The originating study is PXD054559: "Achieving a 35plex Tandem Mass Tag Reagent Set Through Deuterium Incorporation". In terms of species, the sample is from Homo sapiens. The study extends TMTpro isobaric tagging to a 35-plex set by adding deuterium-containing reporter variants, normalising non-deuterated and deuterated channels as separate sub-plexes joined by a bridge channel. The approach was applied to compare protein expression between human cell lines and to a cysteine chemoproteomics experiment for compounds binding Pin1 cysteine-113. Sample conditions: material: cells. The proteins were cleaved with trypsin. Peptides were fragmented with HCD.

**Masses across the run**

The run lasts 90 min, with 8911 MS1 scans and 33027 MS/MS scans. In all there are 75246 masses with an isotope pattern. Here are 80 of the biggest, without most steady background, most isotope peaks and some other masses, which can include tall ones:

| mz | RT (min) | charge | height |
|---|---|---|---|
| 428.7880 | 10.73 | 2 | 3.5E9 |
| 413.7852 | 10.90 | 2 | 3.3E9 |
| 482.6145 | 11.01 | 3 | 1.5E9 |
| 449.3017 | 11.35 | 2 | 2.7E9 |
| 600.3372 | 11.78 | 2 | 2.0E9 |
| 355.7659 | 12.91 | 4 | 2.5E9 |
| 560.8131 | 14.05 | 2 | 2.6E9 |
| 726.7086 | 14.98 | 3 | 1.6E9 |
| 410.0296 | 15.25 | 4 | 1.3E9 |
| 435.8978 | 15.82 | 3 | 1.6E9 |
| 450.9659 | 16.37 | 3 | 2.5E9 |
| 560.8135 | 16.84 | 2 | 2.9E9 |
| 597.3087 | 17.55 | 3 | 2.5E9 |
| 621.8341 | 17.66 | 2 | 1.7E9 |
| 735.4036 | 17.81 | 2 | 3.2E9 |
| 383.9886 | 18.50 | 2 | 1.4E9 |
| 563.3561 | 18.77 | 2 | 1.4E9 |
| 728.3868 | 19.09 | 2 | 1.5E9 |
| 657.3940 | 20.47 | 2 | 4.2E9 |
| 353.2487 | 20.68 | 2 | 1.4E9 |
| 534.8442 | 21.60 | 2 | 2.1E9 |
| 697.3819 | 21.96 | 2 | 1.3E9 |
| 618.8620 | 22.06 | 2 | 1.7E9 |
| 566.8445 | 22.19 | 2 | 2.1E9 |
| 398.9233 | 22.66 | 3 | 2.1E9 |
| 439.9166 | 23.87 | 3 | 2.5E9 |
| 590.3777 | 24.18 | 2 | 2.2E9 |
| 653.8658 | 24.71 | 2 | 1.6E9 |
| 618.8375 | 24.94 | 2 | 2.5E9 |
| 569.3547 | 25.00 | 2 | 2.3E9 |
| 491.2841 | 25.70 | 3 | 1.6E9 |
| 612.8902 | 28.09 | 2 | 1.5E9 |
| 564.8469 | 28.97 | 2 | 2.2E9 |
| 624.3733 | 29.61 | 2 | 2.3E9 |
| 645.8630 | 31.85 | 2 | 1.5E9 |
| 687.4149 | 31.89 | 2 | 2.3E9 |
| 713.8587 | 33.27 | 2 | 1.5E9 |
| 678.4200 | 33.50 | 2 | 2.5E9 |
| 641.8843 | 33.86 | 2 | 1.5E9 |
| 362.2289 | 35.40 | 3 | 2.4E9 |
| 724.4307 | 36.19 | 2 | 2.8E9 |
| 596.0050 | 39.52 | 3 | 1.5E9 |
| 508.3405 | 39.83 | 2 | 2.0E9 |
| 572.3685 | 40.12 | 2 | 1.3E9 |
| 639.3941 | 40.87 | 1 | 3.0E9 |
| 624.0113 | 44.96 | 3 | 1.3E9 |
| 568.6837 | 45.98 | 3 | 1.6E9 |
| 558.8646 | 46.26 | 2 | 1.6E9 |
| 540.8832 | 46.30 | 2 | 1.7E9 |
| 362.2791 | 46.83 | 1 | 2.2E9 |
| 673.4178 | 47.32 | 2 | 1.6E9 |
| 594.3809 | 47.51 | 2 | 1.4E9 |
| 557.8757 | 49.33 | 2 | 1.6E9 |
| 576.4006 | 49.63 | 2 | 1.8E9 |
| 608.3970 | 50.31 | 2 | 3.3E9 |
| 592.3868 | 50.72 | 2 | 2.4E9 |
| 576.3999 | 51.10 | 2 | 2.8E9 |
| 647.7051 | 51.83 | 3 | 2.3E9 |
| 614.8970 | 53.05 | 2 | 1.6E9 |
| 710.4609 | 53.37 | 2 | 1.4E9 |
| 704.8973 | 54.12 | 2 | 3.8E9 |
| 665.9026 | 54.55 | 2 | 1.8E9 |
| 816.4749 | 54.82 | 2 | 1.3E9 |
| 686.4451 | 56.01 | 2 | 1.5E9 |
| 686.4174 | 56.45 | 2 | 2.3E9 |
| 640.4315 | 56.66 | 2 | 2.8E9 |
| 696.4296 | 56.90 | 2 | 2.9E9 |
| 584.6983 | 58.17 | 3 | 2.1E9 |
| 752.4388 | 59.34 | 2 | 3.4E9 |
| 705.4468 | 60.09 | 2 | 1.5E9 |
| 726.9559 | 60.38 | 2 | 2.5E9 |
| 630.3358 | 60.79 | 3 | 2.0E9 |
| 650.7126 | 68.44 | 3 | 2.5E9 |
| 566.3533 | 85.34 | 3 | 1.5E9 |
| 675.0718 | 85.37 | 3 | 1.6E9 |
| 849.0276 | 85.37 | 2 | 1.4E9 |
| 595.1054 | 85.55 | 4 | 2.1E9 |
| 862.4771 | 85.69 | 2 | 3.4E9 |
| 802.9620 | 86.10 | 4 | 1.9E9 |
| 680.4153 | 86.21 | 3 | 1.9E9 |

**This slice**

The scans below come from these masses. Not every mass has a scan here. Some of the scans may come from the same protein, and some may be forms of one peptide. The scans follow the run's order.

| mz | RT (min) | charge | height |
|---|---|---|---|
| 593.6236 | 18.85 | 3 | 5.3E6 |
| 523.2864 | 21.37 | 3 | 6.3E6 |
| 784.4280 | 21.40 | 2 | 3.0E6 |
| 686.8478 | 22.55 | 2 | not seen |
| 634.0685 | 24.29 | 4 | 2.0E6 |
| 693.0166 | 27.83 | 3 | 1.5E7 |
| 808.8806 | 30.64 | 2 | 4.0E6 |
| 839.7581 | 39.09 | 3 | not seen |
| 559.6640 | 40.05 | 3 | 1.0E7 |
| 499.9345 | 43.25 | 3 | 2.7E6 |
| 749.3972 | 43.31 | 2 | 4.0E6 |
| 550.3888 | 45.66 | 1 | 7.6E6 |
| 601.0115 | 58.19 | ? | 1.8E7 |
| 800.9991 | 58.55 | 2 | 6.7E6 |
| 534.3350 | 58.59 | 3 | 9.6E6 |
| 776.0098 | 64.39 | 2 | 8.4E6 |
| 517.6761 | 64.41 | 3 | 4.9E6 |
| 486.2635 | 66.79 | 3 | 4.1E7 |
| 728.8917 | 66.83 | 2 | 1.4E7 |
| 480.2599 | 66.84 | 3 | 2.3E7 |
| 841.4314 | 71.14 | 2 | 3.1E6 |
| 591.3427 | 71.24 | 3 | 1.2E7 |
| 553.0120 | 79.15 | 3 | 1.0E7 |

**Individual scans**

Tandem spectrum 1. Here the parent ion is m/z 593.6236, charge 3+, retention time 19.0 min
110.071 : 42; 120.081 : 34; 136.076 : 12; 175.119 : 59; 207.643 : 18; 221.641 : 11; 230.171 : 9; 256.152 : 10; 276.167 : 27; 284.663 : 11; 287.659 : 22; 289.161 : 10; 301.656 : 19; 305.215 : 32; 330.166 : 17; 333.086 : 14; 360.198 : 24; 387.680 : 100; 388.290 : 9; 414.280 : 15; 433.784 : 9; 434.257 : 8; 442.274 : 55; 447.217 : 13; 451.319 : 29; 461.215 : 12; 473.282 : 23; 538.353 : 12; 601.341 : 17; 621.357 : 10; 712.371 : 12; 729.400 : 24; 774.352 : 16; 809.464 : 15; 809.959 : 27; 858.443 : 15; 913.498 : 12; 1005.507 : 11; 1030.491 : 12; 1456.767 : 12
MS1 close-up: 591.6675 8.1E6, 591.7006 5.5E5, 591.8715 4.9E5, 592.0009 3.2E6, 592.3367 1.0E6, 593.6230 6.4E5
What each peak is:
H immonium: 110.071
F immonium: 120.081
y1: 175.119
b1²⁺: 221.641
y2: 289.161
b2²⁺: 301.656
tag ion: 305.215
b3²⁺: 330.166
int C[Carbamidomethyl]GD: 333.086
y3: 360.198
b4²⁺: 387.680
a1: 414.280
b1: 442.274
b5²⁺: 461.215
y4: 473.282
y5: 601.341
y6-NH3: 712.371
y6: 729.400
b4: 774.352
y7: 858.443
y8: 1005.507
Top hit: [TMTpro]-HC[Carbamidomethyl]GDFEQQLANR
Conf.: very strong
Source protein: Conserved oligomeric Golgi complex subunit 7 (COG7, P83436)

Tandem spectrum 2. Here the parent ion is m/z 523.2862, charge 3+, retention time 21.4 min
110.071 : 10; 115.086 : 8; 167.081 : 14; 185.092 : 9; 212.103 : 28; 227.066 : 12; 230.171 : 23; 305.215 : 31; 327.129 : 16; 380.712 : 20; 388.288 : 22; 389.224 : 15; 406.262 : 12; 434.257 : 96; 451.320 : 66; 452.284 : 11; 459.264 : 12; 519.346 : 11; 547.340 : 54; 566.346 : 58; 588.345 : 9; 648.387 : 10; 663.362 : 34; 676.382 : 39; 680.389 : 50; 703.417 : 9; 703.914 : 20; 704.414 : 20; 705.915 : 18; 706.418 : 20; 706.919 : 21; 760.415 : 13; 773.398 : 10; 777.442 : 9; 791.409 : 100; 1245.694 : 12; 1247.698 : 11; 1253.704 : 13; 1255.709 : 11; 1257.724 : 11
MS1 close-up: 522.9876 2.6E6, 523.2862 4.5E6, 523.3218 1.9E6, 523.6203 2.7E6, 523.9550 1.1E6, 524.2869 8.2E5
What each peak is:
int PN: 212.103
tag ion: 305.215
int DPN: 327.129
y4-NH3²⁺: 380.712
y4²⁺: 389.224
a1: 406.262
b1: 434.257
y1: 451.320
a2: 519.346
b2: 547.340
y2: 566.346
a3: 648.387
y3-NH3: 663.362
b3: 676.382
y3: 680.389
y4-NH3: 760.415
b4-H2O: 773.398
y4: 777.442
b4: 791.409
Top hit: [TMTpro]-EIEDPNDK[TMTpro]
Conf.: very strong
Source protein: Calmegin (CLGN, O14967)

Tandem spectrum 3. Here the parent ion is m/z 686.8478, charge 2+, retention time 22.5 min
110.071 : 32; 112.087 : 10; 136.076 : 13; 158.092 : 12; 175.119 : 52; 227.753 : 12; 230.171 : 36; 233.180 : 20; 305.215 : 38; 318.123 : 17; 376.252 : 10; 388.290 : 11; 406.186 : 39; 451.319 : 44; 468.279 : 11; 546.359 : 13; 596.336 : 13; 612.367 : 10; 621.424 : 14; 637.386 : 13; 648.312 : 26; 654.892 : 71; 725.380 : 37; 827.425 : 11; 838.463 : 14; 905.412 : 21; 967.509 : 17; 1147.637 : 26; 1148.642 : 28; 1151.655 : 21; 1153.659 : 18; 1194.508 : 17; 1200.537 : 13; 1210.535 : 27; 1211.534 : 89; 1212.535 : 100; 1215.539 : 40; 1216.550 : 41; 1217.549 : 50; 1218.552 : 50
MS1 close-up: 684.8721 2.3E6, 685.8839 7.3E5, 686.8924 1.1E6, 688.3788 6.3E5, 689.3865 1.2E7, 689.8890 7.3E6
What each peak is:
R-NH3 immonium: 112.087
Y immonium: 136.076
y1-NH3: 158.092
y1: 175.119
tag ion: 305.215
y2-NH3: 318.123
y3: 406.186
b1: 468.279
b3: 596.336
y5: 648.312
b4: 725.380
b5: 838.463
y8: 905.412
b6: 967.509
Top hit: [TMTpro]-YGAELEAC[Carbamidomethyl]R
Conf.: very strong
Source protein: Mitochondrial potassium channel ATP-binding subunit (ABCB8, Q9NUT2)

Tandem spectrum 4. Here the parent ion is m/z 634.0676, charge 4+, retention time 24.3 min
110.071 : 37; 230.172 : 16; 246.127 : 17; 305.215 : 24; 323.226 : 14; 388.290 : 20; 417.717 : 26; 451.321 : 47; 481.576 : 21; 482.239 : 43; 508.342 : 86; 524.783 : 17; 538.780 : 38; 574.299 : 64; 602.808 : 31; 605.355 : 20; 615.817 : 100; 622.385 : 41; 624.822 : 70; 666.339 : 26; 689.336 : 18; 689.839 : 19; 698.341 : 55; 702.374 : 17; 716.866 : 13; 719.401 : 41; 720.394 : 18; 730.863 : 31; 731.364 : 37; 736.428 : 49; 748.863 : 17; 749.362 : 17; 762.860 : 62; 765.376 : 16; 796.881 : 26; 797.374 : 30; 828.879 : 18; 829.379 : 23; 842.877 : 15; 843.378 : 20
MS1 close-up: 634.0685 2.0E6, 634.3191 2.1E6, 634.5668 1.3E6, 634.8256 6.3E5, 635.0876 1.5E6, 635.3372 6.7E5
What each peak is:
tag ion: 305.215
b4²⁺: 417.717
y1: 451.321
b5²⁺: 482.239
y2: 508.342
b6²⁺: 538.780
b7²⁺: 574.299
y3-NH3: 605.355
b8-H2O²⁺: 615.817
y3: 622.385
b8²⁺: 624.822
b9-H2O²⁺: 689.336
b9-H2O²⁺ isotope: 689.839
b9²⁺: 698.341
b3-NH3: 702.374
b3: 719.401
y4: 736.428
b10²⁺: 762.860
b11²⁺: 842.877
b11²⁺ isotope: 843.378
Top hit: [TMTpro]-EREDEIATM[Oxidation]EC[Carbamidomethyl]INNGK[TMTpro]
Conf.: very strong
Source protein: 4-trimethylaminobutyraldehyde dehydrogenase (ALDH9A1, P49189)

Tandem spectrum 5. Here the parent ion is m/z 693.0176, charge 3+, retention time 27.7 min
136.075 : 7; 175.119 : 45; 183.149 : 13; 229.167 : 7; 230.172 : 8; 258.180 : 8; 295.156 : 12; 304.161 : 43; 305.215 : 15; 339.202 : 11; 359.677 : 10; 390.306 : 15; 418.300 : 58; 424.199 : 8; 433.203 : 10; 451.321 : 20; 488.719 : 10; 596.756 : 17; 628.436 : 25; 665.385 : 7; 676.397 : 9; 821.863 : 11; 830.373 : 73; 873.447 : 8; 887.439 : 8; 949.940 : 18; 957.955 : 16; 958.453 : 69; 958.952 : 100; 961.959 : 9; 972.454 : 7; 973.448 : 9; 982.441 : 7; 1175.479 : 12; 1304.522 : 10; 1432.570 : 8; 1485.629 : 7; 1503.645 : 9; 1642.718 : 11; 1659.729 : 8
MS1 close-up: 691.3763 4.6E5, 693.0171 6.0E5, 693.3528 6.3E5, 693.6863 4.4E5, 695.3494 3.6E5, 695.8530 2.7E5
What each peak is:
y1: 175.119
y4²⁺: 295.156
y2: 304.161
tag ion: 305.215
int PLQ: 339.202
y5²⁺: 359.677
a1: 390.306
b1: 418.300
y6²⁺: 424.199
y3: 433.203
y7²⁺: 488.719
y9²⁺: 596.756
b3: 628.436
y13-NH3²⁺: 821.863
y13²⁺: 830.373
b12²⁺: 887.439
y9-NH3: 1175.479
y10-NH3: 1304.522
y11-NH3: 1432.570
y13-NH3: 1642.718
y13: 1659.729
Top hit: [TMTpro]-LPLQESEEEEREER
Conf.: very strong
Source protein: Nuclear autoantigen Sp-100 (SP100, P23497)

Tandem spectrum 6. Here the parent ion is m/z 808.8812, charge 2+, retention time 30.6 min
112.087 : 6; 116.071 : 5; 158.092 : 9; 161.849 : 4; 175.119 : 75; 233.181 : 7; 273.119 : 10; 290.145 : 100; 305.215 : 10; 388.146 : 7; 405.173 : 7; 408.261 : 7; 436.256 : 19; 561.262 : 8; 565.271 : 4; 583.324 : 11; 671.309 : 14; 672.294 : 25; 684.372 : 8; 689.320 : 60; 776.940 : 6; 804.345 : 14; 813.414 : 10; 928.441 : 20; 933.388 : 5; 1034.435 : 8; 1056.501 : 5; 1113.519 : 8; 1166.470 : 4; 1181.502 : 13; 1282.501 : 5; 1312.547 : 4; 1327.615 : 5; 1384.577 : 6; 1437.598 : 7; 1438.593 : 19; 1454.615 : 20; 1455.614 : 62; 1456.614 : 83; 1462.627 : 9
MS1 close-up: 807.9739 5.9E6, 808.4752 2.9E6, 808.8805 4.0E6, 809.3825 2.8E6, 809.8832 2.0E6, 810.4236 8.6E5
What each peak is:
R-NH3 immonium: 112.087
y1-NH3: 158.092
y1: 175.119
y2-NH3: 273.119
y2: 290.145
tag ion: 305.215
y3-NH3: 388.146
y3: 405.173
a1: 408.261
b1: 436.256
y5: 561.262
b2: 583.324
y6-H2O: 671.309
y6-NH3: 672.294
b3: 684.372
y6: 689.320
y7: 804.345
b4: 813.414
b5: 928.441
y8: 933.388
y9: 1034.435
b6: 1056.501
b7: 1113.519
y10: 1181.502
b9: 1327.615
Top hit: [TMTpro]-MFTEDQGVDDR
Conf.: very strong
Source protein: Nuclear autoantigen Sp-100 (SP100, P23497)

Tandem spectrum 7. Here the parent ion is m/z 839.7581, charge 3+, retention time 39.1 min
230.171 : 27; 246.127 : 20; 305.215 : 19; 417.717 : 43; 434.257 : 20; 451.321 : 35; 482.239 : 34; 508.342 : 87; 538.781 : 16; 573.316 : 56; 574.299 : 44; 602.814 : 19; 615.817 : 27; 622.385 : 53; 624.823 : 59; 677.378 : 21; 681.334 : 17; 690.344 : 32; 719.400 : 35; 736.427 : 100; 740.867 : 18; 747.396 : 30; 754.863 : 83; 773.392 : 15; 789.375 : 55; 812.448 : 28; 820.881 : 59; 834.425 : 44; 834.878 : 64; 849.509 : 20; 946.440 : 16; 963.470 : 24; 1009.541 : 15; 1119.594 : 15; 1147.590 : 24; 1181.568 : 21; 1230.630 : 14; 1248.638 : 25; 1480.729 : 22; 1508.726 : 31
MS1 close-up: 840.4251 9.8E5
Compared with scan 4, this peptide measures about 15.99 Da lighter. Shared peaks include that scan's b5²⁺, b6²⁺, b7²⁺, b8²⁺, y1, y2, y3 and y4. Shifted by that mass, divided by the ion's charge: scan 4's b9²⁺ to 690.344, b10²⁺ to 754.863, b11²⁺ to 834.878.
What each peak is:
tag ion: 305.215
b4²⁺: 417.717
b1: 434.257
y1: 451.321
b5²⁺: 482.239
y2: 508.342
b6²⁺: 538.781
b7²⁺: 574.299
b8-H2O²⁺: 615.817
y3: 622.385
b8²⁺: 624.823
b9-H2O²⁺: 681.334
b9²⁺: 690.344
b3: 719.400
y4: 736.427
b10²⁺: 754.863
b4: 834.425
b11²⁺: 834.878
y5: 849.509
b5-NH3: 946.440
b5: 963.470
y6: 1009.541
a7: 1119.594
b7: 1147.590
b8-H2O: 1230.630
b8: 1248.638
a10: 1480.729
b10: 1508.726
Top hit: [TMTpro]-EREDEIATMEC[Carbamidomethyl]INNGK[TMTpro]
Conf.: very strong
Source protein: 4-trimethylaminobutyraldehyde dehydrogenase (ALDH9A1, P49189)

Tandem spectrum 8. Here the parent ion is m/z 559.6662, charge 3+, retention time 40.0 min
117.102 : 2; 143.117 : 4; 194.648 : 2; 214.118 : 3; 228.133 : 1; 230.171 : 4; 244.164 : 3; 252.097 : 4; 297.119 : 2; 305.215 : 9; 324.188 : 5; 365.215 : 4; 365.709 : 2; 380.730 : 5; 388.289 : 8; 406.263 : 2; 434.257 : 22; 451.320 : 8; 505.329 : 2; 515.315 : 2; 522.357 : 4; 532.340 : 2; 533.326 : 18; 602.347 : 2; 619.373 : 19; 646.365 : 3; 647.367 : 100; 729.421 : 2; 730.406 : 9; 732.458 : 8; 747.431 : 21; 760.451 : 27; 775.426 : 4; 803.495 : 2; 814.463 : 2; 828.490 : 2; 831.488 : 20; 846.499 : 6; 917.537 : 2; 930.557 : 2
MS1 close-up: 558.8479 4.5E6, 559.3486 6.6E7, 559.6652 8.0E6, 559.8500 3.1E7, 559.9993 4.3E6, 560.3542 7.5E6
What each peak is:
int VN: 214.118
int NL: 228.133
int QN[Ammonia-loss]A: 297.119
tag ion: 305.215
y4-NH3²⁺: 365.709
a1: 406.263
b1: 434.257
y1: 451.320
a2: 505.329
b2-H2O: 515.315
y2: 522.357
b2: 533.326
y3-NH3: 602.347
y3: 619.373
b3: 647.367
y4-H2O: 729.421
y4-NH3: 730.406
a4: 732.458
y4: 747.431
b4: 760.451
a5: 803.495
b5-NH3: 814.463
b5: 831.488
y5: 846.499
y6: 917.537
b6: 930.557
Top hit: [TMTpro]-EVNLAVQN[Ammonia-loss]AK[TMTpro]
Conf.: moderate
Source protein: 4-trimethylaminobutyraldehyde dehydrogenase (ALDH9A1, P49189), if the peptide is right

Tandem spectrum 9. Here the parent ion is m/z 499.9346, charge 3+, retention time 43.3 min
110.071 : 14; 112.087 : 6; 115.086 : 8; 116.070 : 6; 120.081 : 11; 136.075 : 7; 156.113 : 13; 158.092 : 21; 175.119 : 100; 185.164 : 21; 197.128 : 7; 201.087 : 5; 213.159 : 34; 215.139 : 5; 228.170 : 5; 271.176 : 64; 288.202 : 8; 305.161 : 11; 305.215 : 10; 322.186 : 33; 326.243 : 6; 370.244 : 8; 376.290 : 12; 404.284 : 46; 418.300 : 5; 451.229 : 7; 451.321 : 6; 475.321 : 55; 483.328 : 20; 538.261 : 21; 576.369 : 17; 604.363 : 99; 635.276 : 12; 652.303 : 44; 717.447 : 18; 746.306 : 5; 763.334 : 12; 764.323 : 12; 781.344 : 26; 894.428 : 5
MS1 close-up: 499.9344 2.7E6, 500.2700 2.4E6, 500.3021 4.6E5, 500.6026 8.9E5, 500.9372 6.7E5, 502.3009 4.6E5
What each peak is:
R-NH3 immonium: 112.087
F immonium: 120.081
y1-NH3: 158.092
y1: 175.119
int AE: 201.087
y2-NH3: 305.161
tag ion: 305.215
y2: 322.186
a1: 376.290
b1: 404.284
y3: 451.229
b2: 475.321
y4: 538.261
a3: 576.369
b3: 604.363
y5-NH3: 635.276
y5: 652.303
b4: 717.447
y6-H2O: 763.334
y6-NH3: 764.323
y6: 781.344
y7: 894.428
Top hit: [TMTpro]-VAELENSEFR
Conf.: very strong
Source protein: Lymphocyte function-associated antigen 3 (CD58, P19256)

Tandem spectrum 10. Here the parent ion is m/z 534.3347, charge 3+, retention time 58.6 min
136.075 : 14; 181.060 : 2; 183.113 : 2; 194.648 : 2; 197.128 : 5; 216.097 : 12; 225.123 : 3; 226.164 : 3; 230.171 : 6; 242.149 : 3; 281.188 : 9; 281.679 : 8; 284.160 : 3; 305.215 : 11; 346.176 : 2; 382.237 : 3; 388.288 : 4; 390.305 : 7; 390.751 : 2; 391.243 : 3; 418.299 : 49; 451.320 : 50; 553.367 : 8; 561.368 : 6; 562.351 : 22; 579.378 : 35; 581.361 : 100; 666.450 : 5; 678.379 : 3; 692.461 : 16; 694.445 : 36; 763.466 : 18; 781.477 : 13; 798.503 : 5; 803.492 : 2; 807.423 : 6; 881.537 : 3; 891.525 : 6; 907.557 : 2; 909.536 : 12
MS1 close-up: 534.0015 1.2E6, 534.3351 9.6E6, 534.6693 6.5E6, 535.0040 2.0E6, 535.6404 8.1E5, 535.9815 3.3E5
What each peak is:
Y immonium: 136.075
int SQ: 216.097
y1²⁺: 226.164
int QL: 242.149
y2-NH3²⁺: 281.679
tag ion: 305.215
a1: 390.305
b1: 418.299
y1: 451.320
a2: 553.367
y2-H2O: 561.368
y2-NH3: 562.351
y2: 579.378
b2: 581.361
a3: 666.450
y3: 692.461
b3: 694.445
b4-H2O: 763.466
b4: 781.477
y4-NH3: 803.492
a5: 881.537
b5-H2O: 891.525
y5: 907.557
b5: 909.536
Top hit: [TMTpro]-LYISQLQK[TMTpro]
Conf.: very strong
Source protein: Breast cancer metastasis-suppressor 1-like protein (BRMS1L, Q5PSV4)

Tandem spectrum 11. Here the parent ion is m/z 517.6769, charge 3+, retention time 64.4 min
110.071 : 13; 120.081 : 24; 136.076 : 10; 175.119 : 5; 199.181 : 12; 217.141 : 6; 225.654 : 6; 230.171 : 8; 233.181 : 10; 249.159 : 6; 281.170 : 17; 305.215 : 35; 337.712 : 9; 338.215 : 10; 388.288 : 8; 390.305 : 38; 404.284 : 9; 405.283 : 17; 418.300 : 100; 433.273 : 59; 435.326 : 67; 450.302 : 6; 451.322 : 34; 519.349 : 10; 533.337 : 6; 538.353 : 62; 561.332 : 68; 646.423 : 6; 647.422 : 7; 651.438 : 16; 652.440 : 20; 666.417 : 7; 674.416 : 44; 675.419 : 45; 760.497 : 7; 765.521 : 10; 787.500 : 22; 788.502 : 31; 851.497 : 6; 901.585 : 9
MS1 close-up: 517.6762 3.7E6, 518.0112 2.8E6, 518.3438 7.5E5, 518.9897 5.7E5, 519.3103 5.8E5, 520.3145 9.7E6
What each peak is:
tag ion: 305.215
b1: 433.273
y1: 451.322
a2: 533.337
y2: 538.353
b2: 561.332
a3: 646.423
y3: 651.438
b3: 674.416
b4: 787.500
Top hit: [TMTpro]-QQLLLISK[TMTpro]
Conf.: very strong
Source protein: Conserved oligomeric Golgi complex subunit 7 (COG7, P83436)

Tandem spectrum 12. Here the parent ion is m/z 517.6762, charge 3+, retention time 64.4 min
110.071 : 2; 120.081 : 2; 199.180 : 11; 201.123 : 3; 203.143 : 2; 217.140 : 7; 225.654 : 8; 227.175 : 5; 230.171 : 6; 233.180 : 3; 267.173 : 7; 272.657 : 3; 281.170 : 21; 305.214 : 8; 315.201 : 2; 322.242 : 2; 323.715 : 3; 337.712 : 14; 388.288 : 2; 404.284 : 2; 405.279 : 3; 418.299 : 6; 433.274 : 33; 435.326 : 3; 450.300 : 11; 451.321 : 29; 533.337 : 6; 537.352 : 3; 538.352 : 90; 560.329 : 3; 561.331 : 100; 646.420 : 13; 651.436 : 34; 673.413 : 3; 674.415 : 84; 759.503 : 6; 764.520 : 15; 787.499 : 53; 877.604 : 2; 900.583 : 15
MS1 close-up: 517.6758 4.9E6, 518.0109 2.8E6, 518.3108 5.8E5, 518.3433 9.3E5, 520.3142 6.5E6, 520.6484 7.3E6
The same precursor as scan 11 and at about the same time. The peaks in common include scan 11's b1, b2, b3, b4, y1, y2 and y3.
What each peak is:
int LL-CO: 199.180
int IS: 201.123
int LL: 227.175
tag ion: 305.214
a1: 405.279
b1: 433.274
y1: 451.321
a2: 533.337
y2: 538.352
b2: 561.331
a3: 646.420
y3: 651.436
b3: 674.415
a4: 759.503
y4: 764.520
b4: 787.499
y5: 877.604
b5: 900.583
Top hit: [TMTpro]-QQLLLISK[TMTpro]
Conf.: very strong
Source protein: Conserved oligomeric Golgi complex subunit 7 (COG7, P83436)

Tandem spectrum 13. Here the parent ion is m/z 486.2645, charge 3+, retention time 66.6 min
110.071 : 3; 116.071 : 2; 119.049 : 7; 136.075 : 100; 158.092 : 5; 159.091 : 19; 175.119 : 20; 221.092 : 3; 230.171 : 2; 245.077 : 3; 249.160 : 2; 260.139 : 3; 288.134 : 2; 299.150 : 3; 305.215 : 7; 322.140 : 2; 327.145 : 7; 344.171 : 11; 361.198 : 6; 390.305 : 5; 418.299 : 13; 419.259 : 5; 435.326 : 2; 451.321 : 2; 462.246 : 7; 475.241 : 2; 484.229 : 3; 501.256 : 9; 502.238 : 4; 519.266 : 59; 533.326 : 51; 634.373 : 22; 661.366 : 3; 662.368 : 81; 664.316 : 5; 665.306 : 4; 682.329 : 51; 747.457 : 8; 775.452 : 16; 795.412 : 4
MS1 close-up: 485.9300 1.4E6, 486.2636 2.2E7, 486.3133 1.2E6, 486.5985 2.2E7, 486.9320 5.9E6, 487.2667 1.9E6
What each peak is:
Y immonium: 136.075
y1-NH3: 158.092
W immonium: 159.091
y1: 175.119
int YG: 221.092
int DE: 245.077
y4²⁺: 260.139
int TW: 288.134
tag ion: 305.215
int YGT: 322.140
y2-NH3: 344.171
y2: 361.198
a1: 390.305
b1: 418.299
y3: 462.246
y4-H2O: 501.256
y4-NH3: 502.238
y4: 519.266
b2: 533.326
a3: 634.373
b3: 662.368
y5-H2O: 664.316
y5-NH3: 665.306
y5: 682.329
a4: 747.457
b4: 775.452
y6: 795.412
Top hit: [TMTpro]-LDELYGTWR
Conf.: very strong
Source protein: Large ribosomal subunit protein uL4 (RPL4, P36578)

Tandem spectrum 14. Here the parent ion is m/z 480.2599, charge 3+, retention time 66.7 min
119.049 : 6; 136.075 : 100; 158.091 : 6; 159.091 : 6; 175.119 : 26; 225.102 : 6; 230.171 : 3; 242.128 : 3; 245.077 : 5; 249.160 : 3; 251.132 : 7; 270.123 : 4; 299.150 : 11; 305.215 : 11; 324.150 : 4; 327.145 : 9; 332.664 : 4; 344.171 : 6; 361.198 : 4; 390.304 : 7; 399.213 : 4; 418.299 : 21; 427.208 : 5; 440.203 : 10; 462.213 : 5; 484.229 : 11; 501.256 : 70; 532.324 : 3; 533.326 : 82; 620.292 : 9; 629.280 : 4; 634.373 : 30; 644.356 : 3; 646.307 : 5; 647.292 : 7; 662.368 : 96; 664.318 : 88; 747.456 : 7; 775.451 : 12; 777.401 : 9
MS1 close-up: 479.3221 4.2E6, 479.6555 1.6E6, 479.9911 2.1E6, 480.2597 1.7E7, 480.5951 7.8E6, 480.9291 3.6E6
Against scan 13, this peptide measures about 18.01 Da lighter. The peaks in common include scan 13's b1, b2, b3, b4, y1 and y2. Shifted by that mass, divided by the ion's charge: that scan's y4 to 501.256, y4²⁺ to 251.132, y5 to 664.318, y6 to 777.401.
What each peak is:
Y immonium: 136.075
y1-NH3: 158.091
W immonium: 159.091
y1: 175.119
y4-H2O²⁺: 242.128
int DE: 245.077
y4²⁺: 251.132
int T[Dehydrated]W: 270.123
tag ion: 305.215
y5-NH3²⁺: 324.150
int GT[Dehydrated]W: 327.145
y5²⁺: 332.664
y2-NH3: 344.171
y2: 361.198
a1: 390.304
b1: 418.299
y3-NH3: 427.208
y4-NH3: 484.229
y4: 501.256
b2: 533.326
a3: 634.373
b3-H2O: 644.356
y5-H2O: 646.307
y5-NH3: 647.292
b3: 662.368
y5: 664.318
a4: 747.456
b4: 775.451
y6: 777.401
Top hit: [TMTpro]-LDELYGT[Dehydrated]WR
Conf.: strong
Source protein: Large ribosomal subunit protein uL4 (RPL4, P36578)

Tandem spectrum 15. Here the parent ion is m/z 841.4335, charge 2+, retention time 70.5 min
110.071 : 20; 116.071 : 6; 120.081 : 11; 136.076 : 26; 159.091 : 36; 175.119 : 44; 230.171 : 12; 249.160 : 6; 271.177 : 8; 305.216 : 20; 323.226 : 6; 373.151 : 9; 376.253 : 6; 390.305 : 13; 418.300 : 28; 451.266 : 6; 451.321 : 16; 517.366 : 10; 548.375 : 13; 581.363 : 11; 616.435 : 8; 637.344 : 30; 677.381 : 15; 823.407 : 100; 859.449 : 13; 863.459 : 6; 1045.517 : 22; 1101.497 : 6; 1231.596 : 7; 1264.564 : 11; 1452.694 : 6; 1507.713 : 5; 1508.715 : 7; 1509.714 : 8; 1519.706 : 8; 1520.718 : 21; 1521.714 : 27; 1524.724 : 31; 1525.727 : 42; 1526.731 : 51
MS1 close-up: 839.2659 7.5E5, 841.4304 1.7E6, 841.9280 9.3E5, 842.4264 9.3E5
What each peak is:
Y immonium: 136.076
W immonium: 159.091
y1: 175.119
y2-NH3: 271.177
tag ion: 305.216
int GEW: 373.151
a1: 390.305
b1: 418.300
y3: 451.266
b2: 581.363
y4: 637.344
y6: 823.407
b4: 859.449
b6: 1045.517
y8: 1101.497
b7: 1231.596
y9: 1264.564
Top hit: [TMTpro]-LYYDGEWYIR
Conf.: very strong
Source protein: Breast cancer metastasis-suppressor 1-like protein (BRMS1L, Q5PSV4)

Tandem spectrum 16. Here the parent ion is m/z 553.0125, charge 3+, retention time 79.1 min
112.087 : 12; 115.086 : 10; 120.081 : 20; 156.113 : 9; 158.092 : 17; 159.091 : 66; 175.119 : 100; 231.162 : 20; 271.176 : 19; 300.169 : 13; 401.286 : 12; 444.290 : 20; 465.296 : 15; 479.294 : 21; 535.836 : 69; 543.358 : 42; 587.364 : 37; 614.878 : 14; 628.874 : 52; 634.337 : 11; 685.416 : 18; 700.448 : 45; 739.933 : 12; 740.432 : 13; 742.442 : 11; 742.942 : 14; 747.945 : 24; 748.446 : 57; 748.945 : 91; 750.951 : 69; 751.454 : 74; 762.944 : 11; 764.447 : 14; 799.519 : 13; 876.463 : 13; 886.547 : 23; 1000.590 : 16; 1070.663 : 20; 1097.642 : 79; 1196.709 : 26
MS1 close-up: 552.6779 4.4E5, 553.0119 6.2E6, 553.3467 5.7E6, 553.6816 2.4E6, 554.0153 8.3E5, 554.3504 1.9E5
What each peak is:
R-NH3 immonium: 112.087
y1-NH3: 158.092
W immonium: 159.091
y1: 175.119
b1²⁺: 231.162
y2-NH3: 271.176
int LW: 300.169
y3: 401.286
b6²⁺: 479.294
b7²⁺: 535.836
b2-NH3: 543.358
y4: 587.364
b8²⁺: 628.874
b9²⁺: 685.416
y5: 700.448
y6: 799.519
y7: 886.547
y8: 1000.590
b7: 1070.663
y9: 1097.642
y10: 1196.709
Top hit: [TMTpro]-RVPNSVLWLLR
Conf.: very strong
Source protein: UDP-N-acetylglucosamine--peptide N-acetylglucosaminyltransferase 110 kDa subunit (OGT, O15294)

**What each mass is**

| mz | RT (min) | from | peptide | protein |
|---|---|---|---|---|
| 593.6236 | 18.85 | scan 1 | [TMTpro]-HC[Carbamidomethyl]GDFEQQLANR | COG7 |
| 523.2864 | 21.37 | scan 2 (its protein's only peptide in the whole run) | [TMTpro]-EIEDPNDK[TMTpro] | CLGN (rests on one peptide) |
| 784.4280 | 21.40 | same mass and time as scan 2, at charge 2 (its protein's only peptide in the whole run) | [TMTpro]-EIEDPNDK[TMTpro] | CLGN (rests on one peptide) |
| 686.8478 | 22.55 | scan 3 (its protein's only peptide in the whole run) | [TMTpro]-YGAELEAC[Carbamidomethyl]R | ABCB8 (rests on one peptide) |
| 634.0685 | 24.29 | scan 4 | [TMTpro]-EREDEIATM[Oxidation]EC[Carbamidomethyl]INNGK[TMTpro] | ALDH9A1 |
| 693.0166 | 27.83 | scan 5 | [TMTpro]-LPLQESEEEEREER | SP100 |
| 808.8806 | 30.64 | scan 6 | [TMTpro]-MFTEDQGVDDR | SP100 |
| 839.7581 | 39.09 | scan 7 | [TMTpro]-EREDEIATMEC[Carbamidomethyl]INNGK[TMTpro] | ALDH9A1 |
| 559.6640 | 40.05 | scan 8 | [TMTpro]-EVNLAVQN[Ammonia-loss]AK[TMTpro] (uncertain) | ALDH9A1, if the peptide is right |
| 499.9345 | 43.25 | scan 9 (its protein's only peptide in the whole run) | [TMTpro]-VAELENSEFR | CD58 (rests on one peptide) |
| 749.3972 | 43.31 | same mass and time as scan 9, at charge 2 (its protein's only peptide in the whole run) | [TMTpro]-VAELENSEFR | CD58 (rests on one peptide) |
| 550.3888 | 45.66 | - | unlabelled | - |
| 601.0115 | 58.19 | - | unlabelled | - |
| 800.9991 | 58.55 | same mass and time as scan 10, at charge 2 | [TMTpro]-LYISQLQK[TMTpro] | BRMS1L |
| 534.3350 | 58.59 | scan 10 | [TMTpro]-LYISQLQK[TMTpro] | BRMS1L |
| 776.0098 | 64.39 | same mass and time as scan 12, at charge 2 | [TMTpro]-QQLLLISK[TMTpro] | COG7 |
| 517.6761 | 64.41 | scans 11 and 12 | [TMTpro]-QQLLLISK[TMTpro] | COG7 |
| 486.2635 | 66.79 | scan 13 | [TMTpro]-LDELYGTWR | RPL4 |
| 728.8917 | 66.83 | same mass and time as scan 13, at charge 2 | [TMTpro]-LDELYGTWR | RPL4 |
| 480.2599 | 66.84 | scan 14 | [TMTpro]-LDELYGT[Dehydrated]WR | RPL4 |
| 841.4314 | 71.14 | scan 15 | [TMTpro]-LYYDGEWYIR | BRMS1L |
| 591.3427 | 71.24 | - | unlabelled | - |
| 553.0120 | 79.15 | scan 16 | [TMTpro]-RVPNSVLWLLR | OGT |

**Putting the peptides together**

- Scans 1, 11 and 12: 2 peptides of Conserved oligomeric Golgi complex subunit 7 (COG7, P83436). These scans cover residues 481-492 and 592-599 of its 770 residues.
- Scans 5 and 6: 2 peptides of Nuclear autoantigen Sp-100 (SP100, P23497). These scans cover residues 37-47 and 152-165 of its 879 residues.
- Scans 10 and 15: 2 peptides of Breast cancer metastasis-suppressor 1-like protein (BRMS1L, Q5PSV4). These scans cover residues 261-270 and 308-315 of its 323 residues.